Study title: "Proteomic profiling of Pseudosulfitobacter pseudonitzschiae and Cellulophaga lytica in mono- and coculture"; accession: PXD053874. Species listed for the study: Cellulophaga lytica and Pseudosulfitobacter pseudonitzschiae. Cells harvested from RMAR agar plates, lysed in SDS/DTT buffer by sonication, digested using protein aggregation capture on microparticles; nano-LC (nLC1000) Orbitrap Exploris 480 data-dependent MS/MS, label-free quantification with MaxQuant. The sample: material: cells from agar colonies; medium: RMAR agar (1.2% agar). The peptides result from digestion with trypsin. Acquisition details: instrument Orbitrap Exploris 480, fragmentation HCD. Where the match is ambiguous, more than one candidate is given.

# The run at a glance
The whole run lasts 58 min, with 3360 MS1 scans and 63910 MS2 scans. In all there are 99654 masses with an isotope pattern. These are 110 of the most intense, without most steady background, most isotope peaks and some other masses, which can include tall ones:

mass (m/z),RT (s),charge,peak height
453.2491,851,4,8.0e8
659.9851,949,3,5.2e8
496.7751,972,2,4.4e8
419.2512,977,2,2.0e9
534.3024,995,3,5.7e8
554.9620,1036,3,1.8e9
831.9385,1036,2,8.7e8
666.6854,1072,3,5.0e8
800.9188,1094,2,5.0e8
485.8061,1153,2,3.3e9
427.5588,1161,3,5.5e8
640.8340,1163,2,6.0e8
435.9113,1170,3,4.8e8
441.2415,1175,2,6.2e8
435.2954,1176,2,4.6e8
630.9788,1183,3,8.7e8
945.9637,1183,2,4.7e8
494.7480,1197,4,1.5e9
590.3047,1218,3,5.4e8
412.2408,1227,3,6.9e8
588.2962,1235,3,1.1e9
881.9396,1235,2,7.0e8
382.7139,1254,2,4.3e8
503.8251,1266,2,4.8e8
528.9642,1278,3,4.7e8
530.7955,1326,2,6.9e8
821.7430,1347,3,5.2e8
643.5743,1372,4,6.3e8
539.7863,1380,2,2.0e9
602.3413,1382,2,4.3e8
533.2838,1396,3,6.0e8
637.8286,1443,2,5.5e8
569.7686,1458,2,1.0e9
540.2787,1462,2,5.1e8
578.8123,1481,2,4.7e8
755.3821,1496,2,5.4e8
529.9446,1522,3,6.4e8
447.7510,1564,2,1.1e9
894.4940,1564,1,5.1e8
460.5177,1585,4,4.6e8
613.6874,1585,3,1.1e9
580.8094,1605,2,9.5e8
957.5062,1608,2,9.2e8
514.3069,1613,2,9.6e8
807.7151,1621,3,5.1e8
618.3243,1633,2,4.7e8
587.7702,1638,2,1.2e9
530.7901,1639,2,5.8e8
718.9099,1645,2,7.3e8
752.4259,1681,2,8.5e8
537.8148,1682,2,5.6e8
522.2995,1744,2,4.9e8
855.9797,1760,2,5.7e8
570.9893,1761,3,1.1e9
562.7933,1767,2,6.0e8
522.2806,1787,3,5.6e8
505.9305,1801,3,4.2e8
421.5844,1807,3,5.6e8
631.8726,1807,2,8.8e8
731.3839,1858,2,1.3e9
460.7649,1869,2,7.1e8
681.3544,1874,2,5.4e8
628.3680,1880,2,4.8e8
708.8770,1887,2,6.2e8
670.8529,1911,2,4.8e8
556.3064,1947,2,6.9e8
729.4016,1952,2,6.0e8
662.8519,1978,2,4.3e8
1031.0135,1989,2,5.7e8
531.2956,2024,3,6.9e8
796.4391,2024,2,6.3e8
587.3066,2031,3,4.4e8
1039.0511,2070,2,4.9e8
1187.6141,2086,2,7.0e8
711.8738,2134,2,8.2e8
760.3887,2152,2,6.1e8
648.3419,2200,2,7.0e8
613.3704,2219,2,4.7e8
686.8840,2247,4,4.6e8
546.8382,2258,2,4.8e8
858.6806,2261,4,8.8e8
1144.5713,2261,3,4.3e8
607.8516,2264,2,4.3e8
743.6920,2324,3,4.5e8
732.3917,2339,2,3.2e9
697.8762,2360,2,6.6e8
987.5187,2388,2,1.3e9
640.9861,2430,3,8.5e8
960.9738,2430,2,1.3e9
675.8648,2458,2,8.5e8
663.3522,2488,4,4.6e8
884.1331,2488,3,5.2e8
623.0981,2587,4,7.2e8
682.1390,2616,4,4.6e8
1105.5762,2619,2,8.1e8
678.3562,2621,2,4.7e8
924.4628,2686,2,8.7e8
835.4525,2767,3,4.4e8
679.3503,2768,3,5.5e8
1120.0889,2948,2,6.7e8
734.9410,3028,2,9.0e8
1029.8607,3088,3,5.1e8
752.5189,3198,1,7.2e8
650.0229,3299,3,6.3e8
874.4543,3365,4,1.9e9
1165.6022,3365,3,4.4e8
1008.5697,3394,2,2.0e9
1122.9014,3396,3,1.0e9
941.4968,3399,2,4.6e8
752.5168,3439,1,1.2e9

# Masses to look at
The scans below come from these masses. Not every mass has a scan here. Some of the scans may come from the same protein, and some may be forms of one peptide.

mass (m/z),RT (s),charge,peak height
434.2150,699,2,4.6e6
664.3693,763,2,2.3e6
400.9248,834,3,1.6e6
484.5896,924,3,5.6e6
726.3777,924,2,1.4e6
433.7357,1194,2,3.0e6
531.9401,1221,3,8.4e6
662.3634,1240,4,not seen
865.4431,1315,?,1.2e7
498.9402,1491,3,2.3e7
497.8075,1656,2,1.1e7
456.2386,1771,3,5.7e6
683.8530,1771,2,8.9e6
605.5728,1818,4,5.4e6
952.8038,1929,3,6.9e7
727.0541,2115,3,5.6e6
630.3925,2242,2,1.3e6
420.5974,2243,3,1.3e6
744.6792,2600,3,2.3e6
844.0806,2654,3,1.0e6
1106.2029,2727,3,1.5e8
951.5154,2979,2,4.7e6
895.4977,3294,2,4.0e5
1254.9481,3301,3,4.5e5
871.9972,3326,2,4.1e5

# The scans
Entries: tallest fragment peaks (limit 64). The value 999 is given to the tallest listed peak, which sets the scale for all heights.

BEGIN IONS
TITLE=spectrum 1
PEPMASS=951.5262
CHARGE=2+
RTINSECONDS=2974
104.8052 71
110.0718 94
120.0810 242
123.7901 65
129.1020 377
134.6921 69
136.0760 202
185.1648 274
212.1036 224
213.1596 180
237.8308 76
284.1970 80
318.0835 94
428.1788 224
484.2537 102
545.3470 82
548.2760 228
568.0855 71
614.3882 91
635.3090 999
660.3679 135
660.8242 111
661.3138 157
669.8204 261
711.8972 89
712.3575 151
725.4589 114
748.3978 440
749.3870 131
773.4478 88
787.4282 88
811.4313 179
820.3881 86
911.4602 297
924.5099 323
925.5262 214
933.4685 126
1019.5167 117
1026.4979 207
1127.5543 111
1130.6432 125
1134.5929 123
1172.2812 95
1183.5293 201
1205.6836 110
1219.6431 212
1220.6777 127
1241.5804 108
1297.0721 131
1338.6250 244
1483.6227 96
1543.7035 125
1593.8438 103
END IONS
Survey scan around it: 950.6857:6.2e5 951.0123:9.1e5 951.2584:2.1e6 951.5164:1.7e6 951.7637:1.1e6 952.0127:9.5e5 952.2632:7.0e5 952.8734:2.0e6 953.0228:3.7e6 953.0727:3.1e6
ID: no reliable match

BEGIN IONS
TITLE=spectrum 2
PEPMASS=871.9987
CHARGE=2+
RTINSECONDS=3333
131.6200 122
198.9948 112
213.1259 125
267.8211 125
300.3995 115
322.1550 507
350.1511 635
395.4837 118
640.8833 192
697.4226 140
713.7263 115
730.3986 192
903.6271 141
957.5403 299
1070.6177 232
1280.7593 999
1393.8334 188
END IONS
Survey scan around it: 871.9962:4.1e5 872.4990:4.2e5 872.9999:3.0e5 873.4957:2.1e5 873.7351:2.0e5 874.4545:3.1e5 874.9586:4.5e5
ID: WYLPLINLGVNALEK
Assignment confidence: 90%
Matched peaks:
| m/z | ion |
|---|---|
| 322.1550 | a2 |
| 350.1511 | b2 |
| 640.8833 | y12²⁺ |
| 697.4226 | y13²⁺ |
| 730.3986 | y7 |
| 957.5403 | y9 |
| 1070.6177 | b9 |
| 1280.7593 | y12 |
| 1393.8334 | y13 |

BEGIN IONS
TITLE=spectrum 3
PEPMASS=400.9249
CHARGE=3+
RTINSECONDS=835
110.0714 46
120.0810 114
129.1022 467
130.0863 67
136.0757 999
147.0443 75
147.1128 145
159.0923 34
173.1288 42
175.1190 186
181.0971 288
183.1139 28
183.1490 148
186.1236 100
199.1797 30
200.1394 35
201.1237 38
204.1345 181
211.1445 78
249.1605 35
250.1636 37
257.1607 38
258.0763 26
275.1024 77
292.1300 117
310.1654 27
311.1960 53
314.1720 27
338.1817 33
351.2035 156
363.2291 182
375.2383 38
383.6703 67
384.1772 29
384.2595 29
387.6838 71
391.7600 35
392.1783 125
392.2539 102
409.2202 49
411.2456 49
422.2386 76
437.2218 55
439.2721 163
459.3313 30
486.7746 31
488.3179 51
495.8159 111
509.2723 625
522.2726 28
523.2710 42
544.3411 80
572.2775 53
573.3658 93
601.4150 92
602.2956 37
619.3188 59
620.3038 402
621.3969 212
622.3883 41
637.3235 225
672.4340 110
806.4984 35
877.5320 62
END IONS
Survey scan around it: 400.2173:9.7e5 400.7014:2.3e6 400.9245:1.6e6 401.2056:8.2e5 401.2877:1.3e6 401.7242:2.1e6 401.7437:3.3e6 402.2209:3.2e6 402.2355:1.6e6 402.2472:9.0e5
ID: unknown

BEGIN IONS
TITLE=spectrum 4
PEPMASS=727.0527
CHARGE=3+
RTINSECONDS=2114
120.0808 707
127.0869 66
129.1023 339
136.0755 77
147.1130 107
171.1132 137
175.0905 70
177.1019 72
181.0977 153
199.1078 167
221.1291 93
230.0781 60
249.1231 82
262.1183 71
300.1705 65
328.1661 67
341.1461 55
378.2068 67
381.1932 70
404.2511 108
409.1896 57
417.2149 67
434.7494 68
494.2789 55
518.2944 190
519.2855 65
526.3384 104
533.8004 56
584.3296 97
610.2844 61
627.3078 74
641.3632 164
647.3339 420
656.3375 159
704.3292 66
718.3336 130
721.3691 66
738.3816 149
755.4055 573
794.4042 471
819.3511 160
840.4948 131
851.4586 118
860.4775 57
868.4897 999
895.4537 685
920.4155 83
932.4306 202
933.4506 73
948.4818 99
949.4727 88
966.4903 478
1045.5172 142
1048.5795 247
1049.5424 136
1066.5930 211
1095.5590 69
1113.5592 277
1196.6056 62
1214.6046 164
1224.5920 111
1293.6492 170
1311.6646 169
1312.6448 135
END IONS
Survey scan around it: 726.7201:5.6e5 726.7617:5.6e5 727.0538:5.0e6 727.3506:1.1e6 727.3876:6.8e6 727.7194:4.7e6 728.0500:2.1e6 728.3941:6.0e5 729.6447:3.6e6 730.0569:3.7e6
ID: KLANVDNLPTFATFENGSIK
Assignment confidence: 99%
Matched peaks:
| m/z | ion |
|---|---|
| 120.0808 | F immonium |
| 129.1023 | y1-H2O |
| 147.1130 | y1 |
| 171.1132 | int. PT-CO |
| 181.0977 | int. PT-H2O |
| 199.1078 | int. PT |
| 221.1291 | int. TF-CO |
| 230.0781 | int. DN |
| 249.1231 | int. TF |
| 378.2068 | b7²⁺ |
| 404.2511 | y4 |
| 417.2149 | int. PTFA |
| 434.7494 | b8²⁺ |
| 518.2944 | y5 |
| 526.3384 | b5 |
| 533.8004 | b10²⁺ |
| 641.3632 | b6 |
| 647.3339 | y6 |
| 656.3375 | y12²⁺ |
| 738.3816 | b7-NH3 |
| 755.4055 | b7 |
| 794.4042 | y7 |
| 840.4948 | a8 |
| 851.4586 | b8-NH3 |
| 868.4897 | b8 |
| 895.4537 | y8 |
| 948.4818 | y9-H2O |
| 949.4727 | y9-NH3 |
| 966.4903 | y9 |
| 1048.5795 | b10-H2O |
| 1066.5930 | b10 |
| 1095.5590 | y10-H2O |
| 1113.5592 | y10 |
| 1196.6056 | y11-H2O |
| 1214.6046 | y11 |
| 1293.6492 | y12-H2O |
| 1311.6646 | y12 |

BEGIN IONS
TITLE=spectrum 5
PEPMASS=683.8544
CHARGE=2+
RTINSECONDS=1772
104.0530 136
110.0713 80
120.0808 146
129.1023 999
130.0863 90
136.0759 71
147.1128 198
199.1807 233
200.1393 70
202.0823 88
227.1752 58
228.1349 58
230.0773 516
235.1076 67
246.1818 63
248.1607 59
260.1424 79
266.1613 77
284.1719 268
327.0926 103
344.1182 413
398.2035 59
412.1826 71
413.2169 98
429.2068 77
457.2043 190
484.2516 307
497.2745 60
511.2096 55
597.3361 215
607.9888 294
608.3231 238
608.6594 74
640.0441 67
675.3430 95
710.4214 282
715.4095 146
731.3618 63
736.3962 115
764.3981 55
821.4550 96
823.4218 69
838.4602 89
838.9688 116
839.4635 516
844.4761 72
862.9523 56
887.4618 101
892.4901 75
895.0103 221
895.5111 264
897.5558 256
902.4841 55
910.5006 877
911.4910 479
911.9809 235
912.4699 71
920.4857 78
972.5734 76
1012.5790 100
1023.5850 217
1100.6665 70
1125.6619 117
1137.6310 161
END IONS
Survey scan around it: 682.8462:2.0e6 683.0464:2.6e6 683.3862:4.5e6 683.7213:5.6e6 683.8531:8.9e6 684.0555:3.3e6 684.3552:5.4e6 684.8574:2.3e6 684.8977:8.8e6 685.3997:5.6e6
ID: NDNLAELIAEHK
Assignment confidence: 99%
Matched peaks:
| m/z | ion |
|---|---|
| 110.0713 | H immonium |
| 129.1023 | y1-H2O |
| 130.0863 | y1-NH3 |
| 147.1128 | y1 |
| 199.1807 | int. LI-CO |
| 200.1393 | int. NL-CO |
| 202.0823 | a2 |
| 227.1752 | int. LI |
| 228.1349 | int. NL |
| 230.0773 | b2 |
| 266.1613 | y2-H2O |
| 284.1719 | y2 |
| 327.0926 | b3-NH3 |
| 344.1182 | b3 |
| 413.2169 | y3 |
| 429.2068 | a4 |
| 457.2043 | b4 |
| 484.2516 | y4 |
| 597.3361 | y5 |
| 675.3430 | precursor-NH3²⁺ |
| 710.4214 | y6 |
| 821.4550 | y7-H2O |
| 839.4635 | y7 |
| 892.4901 | y8-H2O |
| 910.5006 | y8 |
| 1023.5850 | y9 |
| 1137.6310 | y10 |

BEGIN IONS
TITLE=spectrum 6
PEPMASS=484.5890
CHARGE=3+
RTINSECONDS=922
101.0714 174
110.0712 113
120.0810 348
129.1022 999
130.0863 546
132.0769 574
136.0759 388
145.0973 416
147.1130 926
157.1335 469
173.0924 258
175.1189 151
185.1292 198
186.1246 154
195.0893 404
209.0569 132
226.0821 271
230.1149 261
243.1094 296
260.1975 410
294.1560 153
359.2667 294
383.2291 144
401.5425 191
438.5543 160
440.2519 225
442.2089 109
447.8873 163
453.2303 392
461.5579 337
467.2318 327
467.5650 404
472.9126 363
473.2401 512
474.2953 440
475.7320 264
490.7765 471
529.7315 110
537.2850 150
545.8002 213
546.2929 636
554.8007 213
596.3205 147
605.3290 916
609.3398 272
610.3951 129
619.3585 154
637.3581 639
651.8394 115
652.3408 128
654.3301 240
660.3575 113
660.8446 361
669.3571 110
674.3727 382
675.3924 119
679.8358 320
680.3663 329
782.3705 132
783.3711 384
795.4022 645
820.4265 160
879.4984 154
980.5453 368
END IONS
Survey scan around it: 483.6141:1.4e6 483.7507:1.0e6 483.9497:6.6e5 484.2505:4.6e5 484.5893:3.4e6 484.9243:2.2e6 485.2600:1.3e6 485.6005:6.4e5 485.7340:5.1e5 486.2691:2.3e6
ID: NQTQTNKYDVLK
Assignment confidence: 99%
Matched peaks:
| m/z | ion |
|---|---|
| 101.0714 | Q immonium |
| 129.1022 | y1-H2O |
| 130.0863 | y1-NH3 |
| 136.0759 | Y immonium |
| 147.1130 | y1 |
| 226.0821 | b2-NH3 |
| 230.1149 | int. QT |
| 243.1094 | b2 |
| 260.1975 | y2 |
| 359.2667 | y3 |
| 383.2291 | y6²⁺ |
| 440.2519 | y7²⁺ |
| 474.2953 | y4 |
| 490.7765 | y8²⁺ |
| 545.8002 | y9-H2O²⁺ |
| 546.2929 | y9-NH3²⁺ |
| 554.8007 | y9²⁺ |
| 596.3205 | y10-H2O²⁺ |
| 605.3290 | y10²⁺ |
| 637.3581 | y5 |
| 660.3575 | y11-H2O²⁺ |
| 660.8446 | y11-NH3²⁺ |
| 669.3571 | y11²⁺ |
| 879.4984 | y7 |
| 980.5453 | y8 |

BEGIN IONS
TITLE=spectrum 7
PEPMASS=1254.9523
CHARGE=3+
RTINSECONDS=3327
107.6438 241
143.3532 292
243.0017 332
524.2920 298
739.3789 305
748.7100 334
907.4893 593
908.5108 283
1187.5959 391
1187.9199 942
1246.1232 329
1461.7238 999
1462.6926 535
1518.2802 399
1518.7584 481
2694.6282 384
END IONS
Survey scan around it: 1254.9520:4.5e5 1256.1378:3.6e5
ID: no peptide assigned

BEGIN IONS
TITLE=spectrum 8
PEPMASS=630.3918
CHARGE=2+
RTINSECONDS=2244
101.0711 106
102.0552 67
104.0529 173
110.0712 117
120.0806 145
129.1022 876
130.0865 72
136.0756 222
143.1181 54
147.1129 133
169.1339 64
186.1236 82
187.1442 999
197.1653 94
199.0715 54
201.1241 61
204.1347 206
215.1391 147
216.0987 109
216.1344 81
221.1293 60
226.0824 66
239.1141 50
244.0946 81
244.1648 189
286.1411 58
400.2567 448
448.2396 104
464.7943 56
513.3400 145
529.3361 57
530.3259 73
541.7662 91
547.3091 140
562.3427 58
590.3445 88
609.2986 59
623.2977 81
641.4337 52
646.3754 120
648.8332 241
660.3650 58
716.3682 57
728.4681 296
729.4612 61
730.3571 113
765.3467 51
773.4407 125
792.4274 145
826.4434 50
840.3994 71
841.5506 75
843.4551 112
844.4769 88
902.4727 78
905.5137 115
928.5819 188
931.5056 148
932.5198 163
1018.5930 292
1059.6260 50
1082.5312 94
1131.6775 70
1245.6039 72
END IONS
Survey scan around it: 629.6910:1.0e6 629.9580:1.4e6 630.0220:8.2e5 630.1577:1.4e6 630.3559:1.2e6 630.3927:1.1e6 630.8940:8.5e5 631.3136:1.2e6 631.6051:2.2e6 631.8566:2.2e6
ID: KILIFDVLGNK
Assignment confidence: 90%
Matched peaks:
| m/z | ion |
|---|---|
| 120.0806 | F immonium |
| 129.1022 | y1-H2O |
| 130.0865 | y1-NH3 |
| 147.1129 | y1 |
| 530.3259 | y5 |
| 792.4274 | y7 |
| 905.5137 | y8 |
| 1018.5930 | y9 |
| 1131.6775 | y10 |
Probably mixed in: NTDKLSLAIGDLVVTEAK [z=3] - b2 216.0987, y4 448.2396, y5 547.3091, y6 646.3754, b8 843.4551, y9 931.5056

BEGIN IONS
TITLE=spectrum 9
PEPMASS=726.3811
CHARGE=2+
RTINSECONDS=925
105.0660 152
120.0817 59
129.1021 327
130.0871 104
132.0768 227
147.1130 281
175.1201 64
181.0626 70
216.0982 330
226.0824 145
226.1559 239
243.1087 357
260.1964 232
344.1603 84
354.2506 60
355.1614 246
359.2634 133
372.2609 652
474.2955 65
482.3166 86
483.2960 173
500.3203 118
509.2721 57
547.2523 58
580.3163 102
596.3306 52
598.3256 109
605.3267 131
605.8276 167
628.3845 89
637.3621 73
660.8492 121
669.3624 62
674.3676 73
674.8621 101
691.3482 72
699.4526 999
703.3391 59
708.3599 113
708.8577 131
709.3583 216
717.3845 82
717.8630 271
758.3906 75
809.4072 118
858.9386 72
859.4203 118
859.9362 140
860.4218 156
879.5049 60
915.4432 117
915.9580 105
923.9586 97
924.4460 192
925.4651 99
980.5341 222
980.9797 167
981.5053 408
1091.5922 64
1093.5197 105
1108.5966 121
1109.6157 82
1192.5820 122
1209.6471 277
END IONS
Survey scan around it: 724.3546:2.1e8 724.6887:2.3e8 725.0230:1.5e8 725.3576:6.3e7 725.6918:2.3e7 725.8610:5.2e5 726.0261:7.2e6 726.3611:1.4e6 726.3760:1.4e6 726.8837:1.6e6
Same neutral mass as scan 6, at another charge and at about the same time. The peaks in common include scan 6's y2, y3, y4, y5, y7, y8, y10²⁺ and y11²⁺.
ID: NQTQTNKYDVLK
Assignment confidence: 99%
Matched peaks:
| m/z | ion |
|---|---|
| 129.1021 | y1-H2O |
| 130.0871 | y1-NH3 |
| 147.1130 | y1 |
| 226.0824 | b2-NH3 |
| 243.1087 | b2 |
| 260.1964 | y2 |
| 344.1603 | b3 |
| 359.2634 | y3 |
| 474.2955 | y4 |
| 547.2523 | b9²⁺ |
| 596.3306 | y10-H2O²⁺ |
| 605.3267 | y10²⁺ |
| 605.8276 | y10²⁺ isotope |
| 637.3621 | y5 |
| 660.8492 | y11-NH3²⁺ |
| 669.3624 | y11²⁺ |
| 717.3845 | precursor-H2O²⁺ |
| 717.8630 | precursor-NH3²⁺ |
| 879.5049 | y7 |
| 980.5341 | y8 |
| 1091.5922 | y9-NH3 |
| 1108.5966 | y9 |
| 1192.5820 | b10 |
| 1209.6471 | y10 |

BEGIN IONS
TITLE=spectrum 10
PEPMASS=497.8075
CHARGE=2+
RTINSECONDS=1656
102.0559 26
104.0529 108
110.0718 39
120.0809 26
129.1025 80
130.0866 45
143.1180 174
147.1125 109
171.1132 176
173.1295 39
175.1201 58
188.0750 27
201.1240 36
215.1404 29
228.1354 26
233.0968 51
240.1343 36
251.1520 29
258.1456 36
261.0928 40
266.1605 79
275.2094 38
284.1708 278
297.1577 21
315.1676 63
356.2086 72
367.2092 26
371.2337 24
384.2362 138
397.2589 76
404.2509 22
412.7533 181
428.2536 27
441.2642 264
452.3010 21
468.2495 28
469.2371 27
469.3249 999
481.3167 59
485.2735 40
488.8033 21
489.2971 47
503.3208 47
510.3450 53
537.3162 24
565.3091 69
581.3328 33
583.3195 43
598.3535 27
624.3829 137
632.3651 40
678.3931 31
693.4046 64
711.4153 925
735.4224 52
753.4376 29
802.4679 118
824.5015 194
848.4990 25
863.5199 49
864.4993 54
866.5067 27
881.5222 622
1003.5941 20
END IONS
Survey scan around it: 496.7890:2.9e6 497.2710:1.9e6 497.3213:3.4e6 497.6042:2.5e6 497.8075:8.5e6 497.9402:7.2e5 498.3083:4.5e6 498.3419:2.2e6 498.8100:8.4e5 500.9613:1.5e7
ID: LGISNLLHK
Assignment confidence: 99%
Matched peaks:
| m/z | ion |
|---|---|
| 110.0718 | H immonium |
| 129.1025 | y1-H2O |
| 130.0866 | y1-NH3 |
| 143.1180 | a2 |
| 147.1125 | y1 |
| 171.1132 | b2 |
| 173.1295 | int. IS-CO |
| 201.1240 | int. IS |
| 228.1354 | int. NL |
| 240.1343 | int. GIS-H2O |
| 251.1520 | int. LH |
| 258.1456 | int. GIS |
| 266.1605 | y2-H2O |
| 284.1708 | y2 |
| 297.1577 | int. ISN-H2O |
| 315.1676 | int. ISN |
| 356.2086 | y6²⁺ |
| 371.2337 | b4 |
| 397.2589 | y3 |
| 412.7533 | y7²⁺ |
| 428.2536 | int. ISNL |
| 441.2642 | y8²⁺ |
| 468.2495 | b5-NH3 |
| 485.2735 | b5 |
| 488.8033 | precursor-H2O²⁺ |
| 489.2971 | precursor-NH3²⁺ |
| 510.3450 | y4 |
| 581.3328 | b6-NH3 |
| 598.3535 | b6 |
| 624.3829 | y5 |
| 693.4046 | y6-H2O |
| 711.4153 | y6 |
| 824.5015 | y7 |
| 848.4990 | b8 |
| 863.5199 | y8-H2O |
| 864.4993 | y8-NH3 |
| 881.5222 | y8 |

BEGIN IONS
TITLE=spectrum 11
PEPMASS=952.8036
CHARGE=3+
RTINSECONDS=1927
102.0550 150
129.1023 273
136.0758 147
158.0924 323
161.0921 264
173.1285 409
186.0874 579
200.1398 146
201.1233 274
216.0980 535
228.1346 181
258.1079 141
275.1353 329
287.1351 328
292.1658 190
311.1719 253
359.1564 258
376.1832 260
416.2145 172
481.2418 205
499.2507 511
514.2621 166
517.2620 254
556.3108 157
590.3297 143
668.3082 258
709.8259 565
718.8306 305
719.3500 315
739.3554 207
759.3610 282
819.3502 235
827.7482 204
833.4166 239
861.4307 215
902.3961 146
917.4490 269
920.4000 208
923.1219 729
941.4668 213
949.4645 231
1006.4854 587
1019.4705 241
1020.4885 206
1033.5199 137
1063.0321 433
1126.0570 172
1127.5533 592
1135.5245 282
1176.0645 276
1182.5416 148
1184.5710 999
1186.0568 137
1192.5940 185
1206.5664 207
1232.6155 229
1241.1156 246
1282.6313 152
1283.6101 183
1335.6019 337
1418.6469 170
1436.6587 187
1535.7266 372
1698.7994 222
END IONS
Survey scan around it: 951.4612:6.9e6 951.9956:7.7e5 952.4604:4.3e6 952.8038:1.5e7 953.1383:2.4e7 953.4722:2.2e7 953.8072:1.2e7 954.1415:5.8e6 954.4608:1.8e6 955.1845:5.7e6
ID: unassigned

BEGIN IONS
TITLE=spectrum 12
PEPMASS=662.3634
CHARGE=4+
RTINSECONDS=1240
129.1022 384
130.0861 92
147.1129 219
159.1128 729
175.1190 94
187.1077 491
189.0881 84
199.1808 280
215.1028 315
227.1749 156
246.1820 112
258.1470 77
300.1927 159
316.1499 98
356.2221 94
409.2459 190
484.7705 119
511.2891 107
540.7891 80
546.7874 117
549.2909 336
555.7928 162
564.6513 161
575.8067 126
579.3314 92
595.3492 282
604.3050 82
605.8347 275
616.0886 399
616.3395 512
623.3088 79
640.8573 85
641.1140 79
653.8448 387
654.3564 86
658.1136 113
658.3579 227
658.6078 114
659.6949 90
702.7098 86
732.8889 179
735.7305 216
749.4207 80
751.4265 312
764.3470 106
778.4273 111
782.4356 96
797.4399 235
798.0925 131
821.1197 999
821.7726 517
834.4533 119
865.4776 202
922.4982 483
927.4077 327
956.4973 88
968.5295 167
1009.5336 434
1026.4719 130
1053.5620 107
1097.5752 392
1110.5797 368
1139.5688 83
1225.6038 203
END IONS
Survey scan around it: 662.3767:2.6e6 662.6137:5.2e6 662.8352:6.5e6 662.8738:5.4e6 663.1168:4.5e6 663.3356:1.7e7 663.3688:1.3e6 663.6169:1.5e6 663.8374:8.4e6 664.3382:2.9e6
ID: not identified
Part of the spectrum fits: VDTSGNGVSVYVK [z=2] - y1 147.1129, b2 215.1028, y2 246.1820, b3 316.1499, y3 409.2459, y5 595.3492, y8 865.4776, y9 922.4982, y10 1009.5336, y11 1110.5797, y12 1225.6038

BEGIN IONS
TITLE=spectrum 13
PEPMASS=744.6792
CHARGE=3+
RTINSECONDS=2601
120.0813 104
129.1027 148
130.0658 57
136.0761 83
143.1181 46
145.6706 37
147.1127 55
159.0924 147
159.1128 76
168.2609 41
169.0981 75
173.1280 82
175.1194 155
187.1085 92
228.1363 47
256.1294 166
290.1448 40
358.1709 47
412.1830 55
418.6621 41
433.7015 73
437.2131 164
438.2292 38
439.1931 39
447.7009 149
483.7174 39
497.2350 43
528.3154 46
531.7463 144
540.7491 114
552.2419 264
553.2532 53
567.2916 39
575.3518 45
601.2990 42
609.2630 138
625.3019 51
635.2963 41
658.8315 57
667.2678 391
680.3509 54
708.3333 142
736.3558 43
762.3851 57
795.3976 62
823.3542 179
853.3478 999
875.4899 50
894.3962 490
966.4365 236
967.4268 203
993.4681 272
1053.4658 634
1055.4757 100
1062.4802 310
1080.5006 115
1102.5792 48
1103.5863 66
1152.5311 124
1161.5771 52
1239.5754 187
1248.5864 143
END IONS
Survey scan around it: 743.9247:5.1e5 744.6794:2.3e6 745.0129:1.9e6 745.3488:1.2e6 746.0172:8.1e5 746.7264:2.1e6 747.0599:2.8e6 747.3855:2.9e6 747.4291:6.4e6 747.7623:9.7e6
ID: none found

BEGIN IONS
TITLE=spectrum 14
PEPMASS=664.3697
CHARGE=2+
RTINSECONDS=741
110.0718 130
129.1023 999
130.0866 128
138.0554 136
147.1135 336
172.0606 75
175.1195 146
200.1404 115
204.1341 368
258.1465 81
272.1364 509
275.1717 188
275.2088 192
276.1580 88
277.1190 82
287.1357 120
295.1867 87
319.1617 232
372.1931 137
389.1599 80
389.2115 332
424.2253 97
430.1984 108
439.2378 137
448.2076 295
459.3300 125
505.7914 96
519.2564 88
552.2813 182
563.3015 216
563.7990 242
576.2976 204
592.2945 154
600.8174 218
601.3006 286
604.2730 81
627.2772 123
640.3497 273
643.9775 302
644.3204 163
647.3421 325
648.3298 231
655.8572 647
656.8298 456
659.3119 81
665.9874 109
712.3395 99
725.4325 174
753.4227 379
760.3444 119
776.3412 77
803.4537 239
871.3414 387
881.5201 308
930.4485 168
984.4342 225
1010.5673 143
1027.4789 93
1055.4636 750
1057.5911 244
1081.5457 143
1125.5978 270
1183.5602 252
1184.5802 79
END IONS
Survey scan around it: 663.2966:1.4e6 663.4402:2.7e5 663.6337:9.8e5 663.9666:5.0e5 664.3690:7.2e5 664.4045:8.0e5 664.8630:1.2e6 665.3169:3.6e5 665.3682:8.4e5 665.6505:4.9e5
ID: unassigned
Part of the spectrum fits: RDPSAIIKEDGK [z=2] - y1 147.1135, y2 204.1341, b2 272.1364, y3 319.1617, y5 576.2976, b7 753.4227, b8 881.5201, b9 1010.5673, y10 1057.5911

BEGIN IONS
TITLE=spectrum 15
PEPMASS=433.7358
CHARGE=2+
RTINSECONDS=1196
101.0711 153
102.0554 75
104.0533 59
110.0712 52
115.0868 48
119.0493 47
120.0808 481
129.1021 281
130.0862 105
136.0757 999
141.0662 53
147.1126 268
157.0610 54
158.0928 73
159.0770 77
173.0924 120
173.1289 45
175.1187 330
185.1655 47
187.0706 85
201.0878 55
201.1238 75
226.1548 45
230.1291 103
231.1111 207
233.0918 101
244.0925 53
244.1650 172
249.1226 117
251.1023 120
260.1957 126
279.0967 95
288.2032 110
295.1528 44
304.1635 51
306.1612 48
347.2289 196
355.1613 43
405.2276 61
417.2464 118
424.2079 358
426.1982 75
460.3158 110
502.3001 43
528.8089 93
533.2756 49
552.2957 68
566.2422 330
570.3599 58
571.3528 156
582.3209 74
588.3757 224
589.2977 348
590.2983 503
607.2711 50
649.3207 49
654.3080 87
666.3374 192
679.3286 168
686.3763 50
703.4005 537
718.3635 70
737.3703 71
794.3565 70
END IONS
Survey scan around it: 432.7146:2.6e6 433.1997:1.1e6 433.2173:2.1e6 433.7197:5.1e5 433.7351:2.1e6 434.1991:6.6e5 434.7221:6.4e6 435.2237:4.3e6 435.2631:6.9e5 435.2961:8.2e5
ID: YDQISLK
Assignment confidence: 99%
Matched peaks:
| m/z | ion |
|---|---|
| 101.0711 | Q immonium |
| 129.1021 | y1-H2O |
| 130.0862 | y1-NH3 |
| 136.0757 | Y immonium |
| 147.1126 | y1 |
| 251.1023 | a2 |
| 260.1957 | y2 |
| 279.0967 | b2 |
| 347.2289 | y3 |
| 460.3158 | y4 |
| 570.3599 | y5-H2O |
| 571.3528 | y5-NH3 |
| 588.3757 | y5 |
| 607.2711 | b5 |
| 686.3763 | y6-NH3 |
| 703.4005 | y6 |

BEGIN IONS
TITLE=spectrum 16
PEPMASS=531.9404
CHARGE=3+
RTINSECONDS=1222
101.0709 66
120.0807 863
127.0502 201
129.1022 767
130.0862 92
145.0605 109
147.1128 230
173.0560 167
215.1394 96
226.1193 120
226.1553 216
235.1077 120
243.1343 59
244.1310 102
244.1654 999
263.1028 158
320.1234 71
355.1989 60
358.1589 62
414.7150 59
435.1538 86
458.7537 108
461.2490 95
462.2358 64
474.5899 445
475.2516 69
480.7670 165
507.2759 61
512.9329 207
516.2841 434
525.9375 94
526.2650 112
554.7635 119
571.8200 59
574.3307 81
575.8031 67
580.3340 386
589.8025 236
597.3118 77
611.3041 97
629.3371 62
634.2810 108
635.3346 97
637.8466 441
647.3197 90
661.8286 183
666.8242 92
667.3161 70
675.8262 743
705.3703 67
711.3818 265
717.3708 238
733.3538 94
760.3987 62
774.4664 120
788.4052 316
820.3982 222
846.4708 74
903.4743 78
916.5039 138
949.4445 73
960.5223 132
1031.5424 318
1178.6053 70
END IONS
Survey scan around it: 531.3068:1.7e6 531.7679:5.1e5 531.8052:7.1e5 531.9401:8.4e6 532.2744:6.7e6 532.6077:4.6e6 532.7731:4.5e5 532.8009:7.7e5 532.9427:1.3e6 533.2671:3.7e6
ID: no reliable match

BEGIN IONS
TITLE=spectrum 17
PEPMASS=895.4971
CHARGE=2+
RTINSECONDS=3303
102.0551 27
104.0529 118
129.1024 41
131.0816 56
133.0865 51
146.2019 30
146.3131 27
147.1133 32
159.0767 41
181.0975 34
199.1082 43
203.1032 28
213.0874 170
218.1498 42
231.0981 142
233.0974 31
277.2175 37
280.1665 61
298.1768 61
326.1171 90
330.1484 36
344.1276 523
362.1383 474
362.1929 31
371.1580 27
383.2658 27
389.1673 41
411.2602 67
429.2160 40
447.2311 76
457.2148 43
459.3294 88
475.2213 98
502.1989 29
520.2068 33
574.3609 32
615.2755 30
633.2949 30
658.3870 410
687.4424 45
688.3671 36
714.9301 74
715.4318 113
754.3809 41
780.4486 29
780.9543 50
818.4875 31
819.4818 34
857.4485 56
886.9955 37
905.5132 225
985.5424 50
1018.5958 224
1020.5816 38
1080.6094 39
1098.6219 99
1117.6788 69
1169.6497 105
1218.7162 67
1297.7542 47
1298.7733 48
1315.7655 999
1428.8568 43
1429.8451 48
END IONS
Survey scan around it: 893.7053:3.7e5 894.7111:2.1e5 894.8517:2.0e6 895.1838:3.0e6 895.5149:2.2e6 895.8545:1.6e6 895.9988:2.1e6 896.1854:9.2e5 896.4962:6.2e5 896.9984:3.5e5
ID: TDARVEILRDLFDVK
Assignment confidence: 25%
Alternative assignments: KEGFTKLEASPIIAER with an M+1 precursor - 20%
The evidence is split between these peptides.
Matched peaks (first sequence):
| m/z | ion |
|---|---|
| 102.0551 | E immonium |
| 129.1024 | y1-H2O |
| 147.1133 | y1 |
| 886.9955 | precursor-NH3²⁺ |
| 1169.6497 | b10 |

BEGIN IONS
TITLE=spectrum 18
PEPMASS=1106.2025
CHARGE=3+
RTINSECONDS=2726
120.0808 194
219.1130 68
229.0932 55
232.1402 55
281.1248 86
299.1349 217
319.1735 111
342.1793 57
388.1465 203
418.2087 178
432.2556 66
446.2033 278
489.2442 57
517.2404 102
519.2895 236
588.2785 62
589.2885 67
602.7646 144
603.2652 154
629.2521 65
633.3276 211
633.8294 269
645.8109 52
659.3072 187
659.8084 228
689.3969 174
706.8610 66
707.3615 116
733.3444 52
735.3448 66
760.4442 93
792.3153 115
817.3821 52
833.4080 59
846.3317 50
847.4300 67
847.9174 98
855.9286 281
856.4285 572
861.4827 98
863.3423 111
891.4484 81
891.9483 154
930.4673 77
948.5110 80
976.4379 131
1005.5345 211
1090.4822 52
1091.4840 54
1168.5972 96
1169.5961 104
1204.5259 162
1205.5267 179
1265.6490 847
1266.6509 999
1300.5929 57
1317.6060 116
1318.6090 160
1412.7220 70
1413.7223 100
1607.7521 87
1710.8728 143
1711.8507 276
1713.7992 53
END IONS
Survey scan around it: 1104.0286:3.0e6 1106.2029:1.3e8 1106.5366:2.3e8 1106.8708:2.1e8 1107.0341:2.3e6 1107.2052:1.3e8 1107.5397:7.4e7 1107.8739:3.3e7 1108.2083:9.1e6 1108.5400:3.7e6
ID: unassigned

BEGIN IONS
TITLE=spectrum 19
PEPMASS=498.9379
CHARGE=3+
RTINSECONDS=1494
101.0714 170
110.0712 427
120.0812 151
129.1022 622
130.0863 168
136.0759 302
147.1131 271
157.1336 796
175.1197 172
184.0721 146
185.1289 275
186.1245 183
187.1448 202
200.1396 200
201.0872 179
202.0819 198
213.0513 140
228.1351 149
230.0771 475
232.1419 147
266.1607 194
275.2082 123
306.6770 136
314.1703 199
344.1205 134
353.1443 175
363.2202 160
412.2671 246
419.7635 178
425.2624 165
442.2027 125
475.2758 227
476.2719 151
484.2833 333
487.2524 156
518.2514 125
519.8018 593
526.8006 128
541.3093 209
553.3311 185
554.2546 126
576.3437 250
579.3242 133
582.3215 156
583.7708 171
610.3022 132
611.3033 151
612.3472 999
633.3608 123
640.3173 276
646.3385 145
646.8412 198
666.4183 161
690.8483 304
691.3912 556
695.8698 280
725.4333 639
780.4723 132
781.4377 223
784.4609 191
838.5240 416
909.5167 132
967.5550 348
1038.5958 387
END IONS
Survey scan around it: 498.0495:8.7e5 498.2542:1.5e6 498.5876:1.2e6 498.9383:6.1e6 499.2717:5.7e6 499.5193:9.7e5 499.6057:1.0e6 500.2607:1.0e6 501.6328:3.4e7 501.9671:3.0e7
Against scan 5, this peptide measures about 128.10 Da heavier. The peaks in common include scan 5's b2, b3 and y1. Shifted by that mass: that scan's y2 to 412.2671 (y3 here), y3 to 541.3093 (y4 here), y4 to 612.3472 (y5 here), y5 to 725.4333 (y6 here), y7 to 967.5550 (y8 here).
ID: NDNLAELIAEHKK
Assignment confidence: 99%
Matched peaks:
| m/z | ion |
|---|---|
| 110.0712 | H immonium |
| 129.1022 | y1-H2O |
| 130.0863 | y1-NH3 |
| 147.1131 | y1 |
| 157.1336 | int. LA-CO |
| 185.1289 | int. LA |
| 200.1396 | int. NL-CO |
| 201.0872 | int. AE |
| 202.0819 | a2 |
| 213.0513 | b2-NH3 |
| 228.1351 | int. NL |
| 230.0771 | b2 |
| 266.1607 | int. HK |
| 275.2082 | y2 |
| 306.6770 | y5²⁺ |
| 314.1703 | int. LAE |
| 344.1205 | b3 |
| 363.2202 | y6²⁺ |
| 412.2671 | y3 |
| 419.7635 | y7²⁺ |
| 475.2758 | y8-H2O²⁺ |
| 484.2833 | y8²⁺ |
| 519.8018 | y9²⁺ |
| 541.3093 | y4 |
| 576.3437 | y10²⁺ |
| 612.3472 | y5 |
| 633.3608 | y11²⁺ |
| 725.4333 | y6 |
| 967.5550 | y8 |
| 1038.5958 | y9 |

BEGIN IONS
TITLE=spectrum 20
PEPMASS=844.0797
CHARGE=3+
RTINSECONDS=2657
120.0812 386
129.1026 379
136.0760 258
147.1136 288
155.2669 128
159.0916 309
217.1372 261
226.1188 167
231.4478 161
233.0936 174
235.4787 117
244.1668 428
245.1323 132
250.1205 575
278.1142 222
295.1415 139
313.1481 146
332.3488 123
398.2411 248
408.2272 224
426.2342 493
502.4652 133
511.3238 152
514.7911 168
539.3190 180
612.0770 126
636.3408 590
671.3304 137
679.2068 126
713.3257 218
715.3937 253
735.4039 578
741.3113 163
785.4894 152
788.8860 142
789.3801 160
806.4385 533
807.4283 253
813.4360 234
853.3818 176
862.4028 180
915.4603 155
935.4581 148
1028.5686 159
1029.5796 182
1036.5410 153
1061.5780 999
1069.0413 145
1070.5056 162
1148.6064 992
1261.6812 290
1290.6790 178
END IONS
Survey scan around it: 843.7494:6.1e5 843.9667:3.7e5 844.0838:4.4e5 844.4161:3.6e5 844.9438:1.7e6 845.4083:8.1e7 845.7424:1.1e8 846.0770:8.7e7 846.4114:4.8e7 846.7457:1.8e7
ID: unidentified

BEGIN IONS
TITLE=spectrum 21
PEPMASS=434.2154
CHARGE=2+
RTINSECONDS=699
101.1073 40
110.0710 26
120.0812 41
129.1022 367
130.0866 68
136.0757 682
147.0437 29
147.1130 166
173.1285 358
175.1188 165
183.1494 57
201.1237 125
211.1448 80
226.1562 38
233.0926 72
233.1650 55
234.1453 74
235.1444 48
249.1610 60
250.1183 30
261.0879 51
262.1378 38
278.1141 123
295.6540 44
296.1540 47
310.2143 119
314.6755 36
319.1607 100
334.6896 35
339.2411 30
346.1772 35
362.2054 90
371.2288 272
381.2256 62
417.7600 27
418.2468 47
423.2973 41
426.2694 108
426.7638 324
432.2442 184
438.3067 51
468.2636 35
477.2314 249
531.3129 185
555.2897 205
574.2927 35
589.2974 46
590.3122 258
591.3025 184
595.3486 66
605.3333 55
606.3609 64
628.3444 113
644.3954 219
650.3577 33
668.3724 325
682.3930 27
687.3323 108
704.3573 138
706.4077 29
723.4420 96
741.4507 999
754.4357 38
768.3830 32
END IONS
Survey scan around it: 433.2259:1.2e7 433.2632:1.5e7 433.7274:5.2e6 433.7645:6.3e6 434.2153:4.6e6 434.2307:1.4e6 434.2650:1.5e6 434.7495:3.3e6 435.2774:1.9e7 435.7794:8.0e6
ID: no confident match

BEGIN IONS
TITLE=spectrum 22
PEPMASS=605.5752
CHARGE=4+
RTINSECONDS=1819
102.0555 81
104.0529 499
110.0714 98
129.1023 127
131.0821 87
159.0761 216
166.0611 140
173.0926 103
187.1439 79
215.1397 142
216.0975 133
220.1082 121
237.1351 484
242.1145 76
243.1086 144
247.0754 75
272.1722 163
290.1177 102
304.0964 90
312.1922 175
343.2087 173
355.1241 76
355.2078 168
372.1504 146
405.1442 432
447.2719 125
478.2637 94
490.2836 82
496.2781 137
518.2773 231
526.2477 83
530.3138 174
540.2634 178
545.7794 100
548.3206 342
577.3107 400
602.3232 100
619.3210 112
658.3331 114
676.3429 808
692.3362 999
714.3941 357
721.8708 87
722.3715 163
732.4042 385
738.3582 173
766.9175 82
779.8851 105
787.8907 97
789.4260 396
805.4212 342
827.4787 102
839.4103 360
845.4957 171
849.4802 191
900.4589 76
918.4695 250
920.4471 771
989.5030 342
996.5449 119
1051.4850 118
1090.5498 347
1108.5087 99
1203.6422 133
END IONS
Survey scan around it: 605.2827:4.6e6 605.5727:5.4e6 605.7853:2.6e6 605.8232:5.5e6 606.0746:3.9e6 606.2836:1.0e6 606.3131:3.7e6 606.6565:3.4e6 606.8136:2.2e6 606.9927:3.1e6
ID: no confident match

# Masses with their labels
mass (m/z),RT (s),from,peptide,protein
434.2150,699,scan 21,unlabelled,-
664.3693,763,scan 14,unlabelled,-
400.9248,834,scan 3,unlabelled,-
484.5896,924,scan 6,NQTQTNKYDVLK,Thioredoxin domain-containing protein (F0RDA3)
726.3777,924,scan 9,NQTQTNKYDVLK,Thioredoxin domain-containing protein (F0RDA3)
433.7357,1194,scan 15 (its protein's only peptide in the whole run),YDQISLK,Pirin domain protein (F0RB31) (rests on one peptide)
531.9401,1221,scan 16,unlabelled,-
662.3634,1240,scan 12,unlabelled,-
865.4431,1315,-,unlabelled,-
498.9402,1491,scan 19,NDNLAELIAEHKK,Thioredoxin domain-containing protein (F0RDA3)
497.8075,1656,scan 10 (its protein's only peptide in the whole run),LGISNLLHK,Phosphonate-transporting ATPase (F0RA69) (rests on one peptide)
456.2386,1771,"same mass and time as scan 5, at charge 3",NDNLAELIAEHK,Thioredoxin domain-containing protein (F0RDA3)
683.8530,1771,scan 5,NDNLAELIAEHK,Thioredoxin domain-containing protein (F0RDA3)
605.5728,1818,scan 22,unlabelled,-
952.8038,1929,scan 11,unlabelled,-
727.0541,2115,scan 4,KLANVDNLPTFATFENGSIK,Thioredoxin domain-containing protein (F0RDA3)
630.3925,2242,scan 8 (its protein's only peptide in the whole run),KILIFDVLGNK,Secretion system C-terminal sorting domain-containing protein (F0RDH4) (rests on one peptide)
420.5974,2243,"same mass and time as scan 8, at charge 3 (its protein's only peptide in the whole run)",KILIFDVLGNK,Secretion system C-terminal sorting domain-containing protein (F0RDH4) (rests on one peptide)
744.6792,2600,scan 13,unlabelled,-
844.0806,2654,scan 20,unlabelled,-
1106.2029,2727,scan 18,unlabelled,-
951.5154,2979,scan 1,unlabelled,-
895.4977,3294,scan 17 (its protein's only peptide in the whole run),TDARVEILRDLFDVK (only a guess),"sbcC, if the peptide is right (rests on one peptide)"
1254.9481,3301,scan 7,unlabelled,-
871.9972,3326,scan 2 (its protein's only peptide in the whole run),WYLPLINLGVNALEK,"Putative RNA polymerase, sigma-24 subunit, ECF subfamily (F0RHC2) (rests on one peptide)"

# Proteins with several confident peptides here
- Scans 4, 5, 6, 9 and 19: 4 peptides of Thioredoxin domain-containing protein (Celly_3028, F0RDA3). These scans cover residues 7-19 and 64-95 of its 104 residues.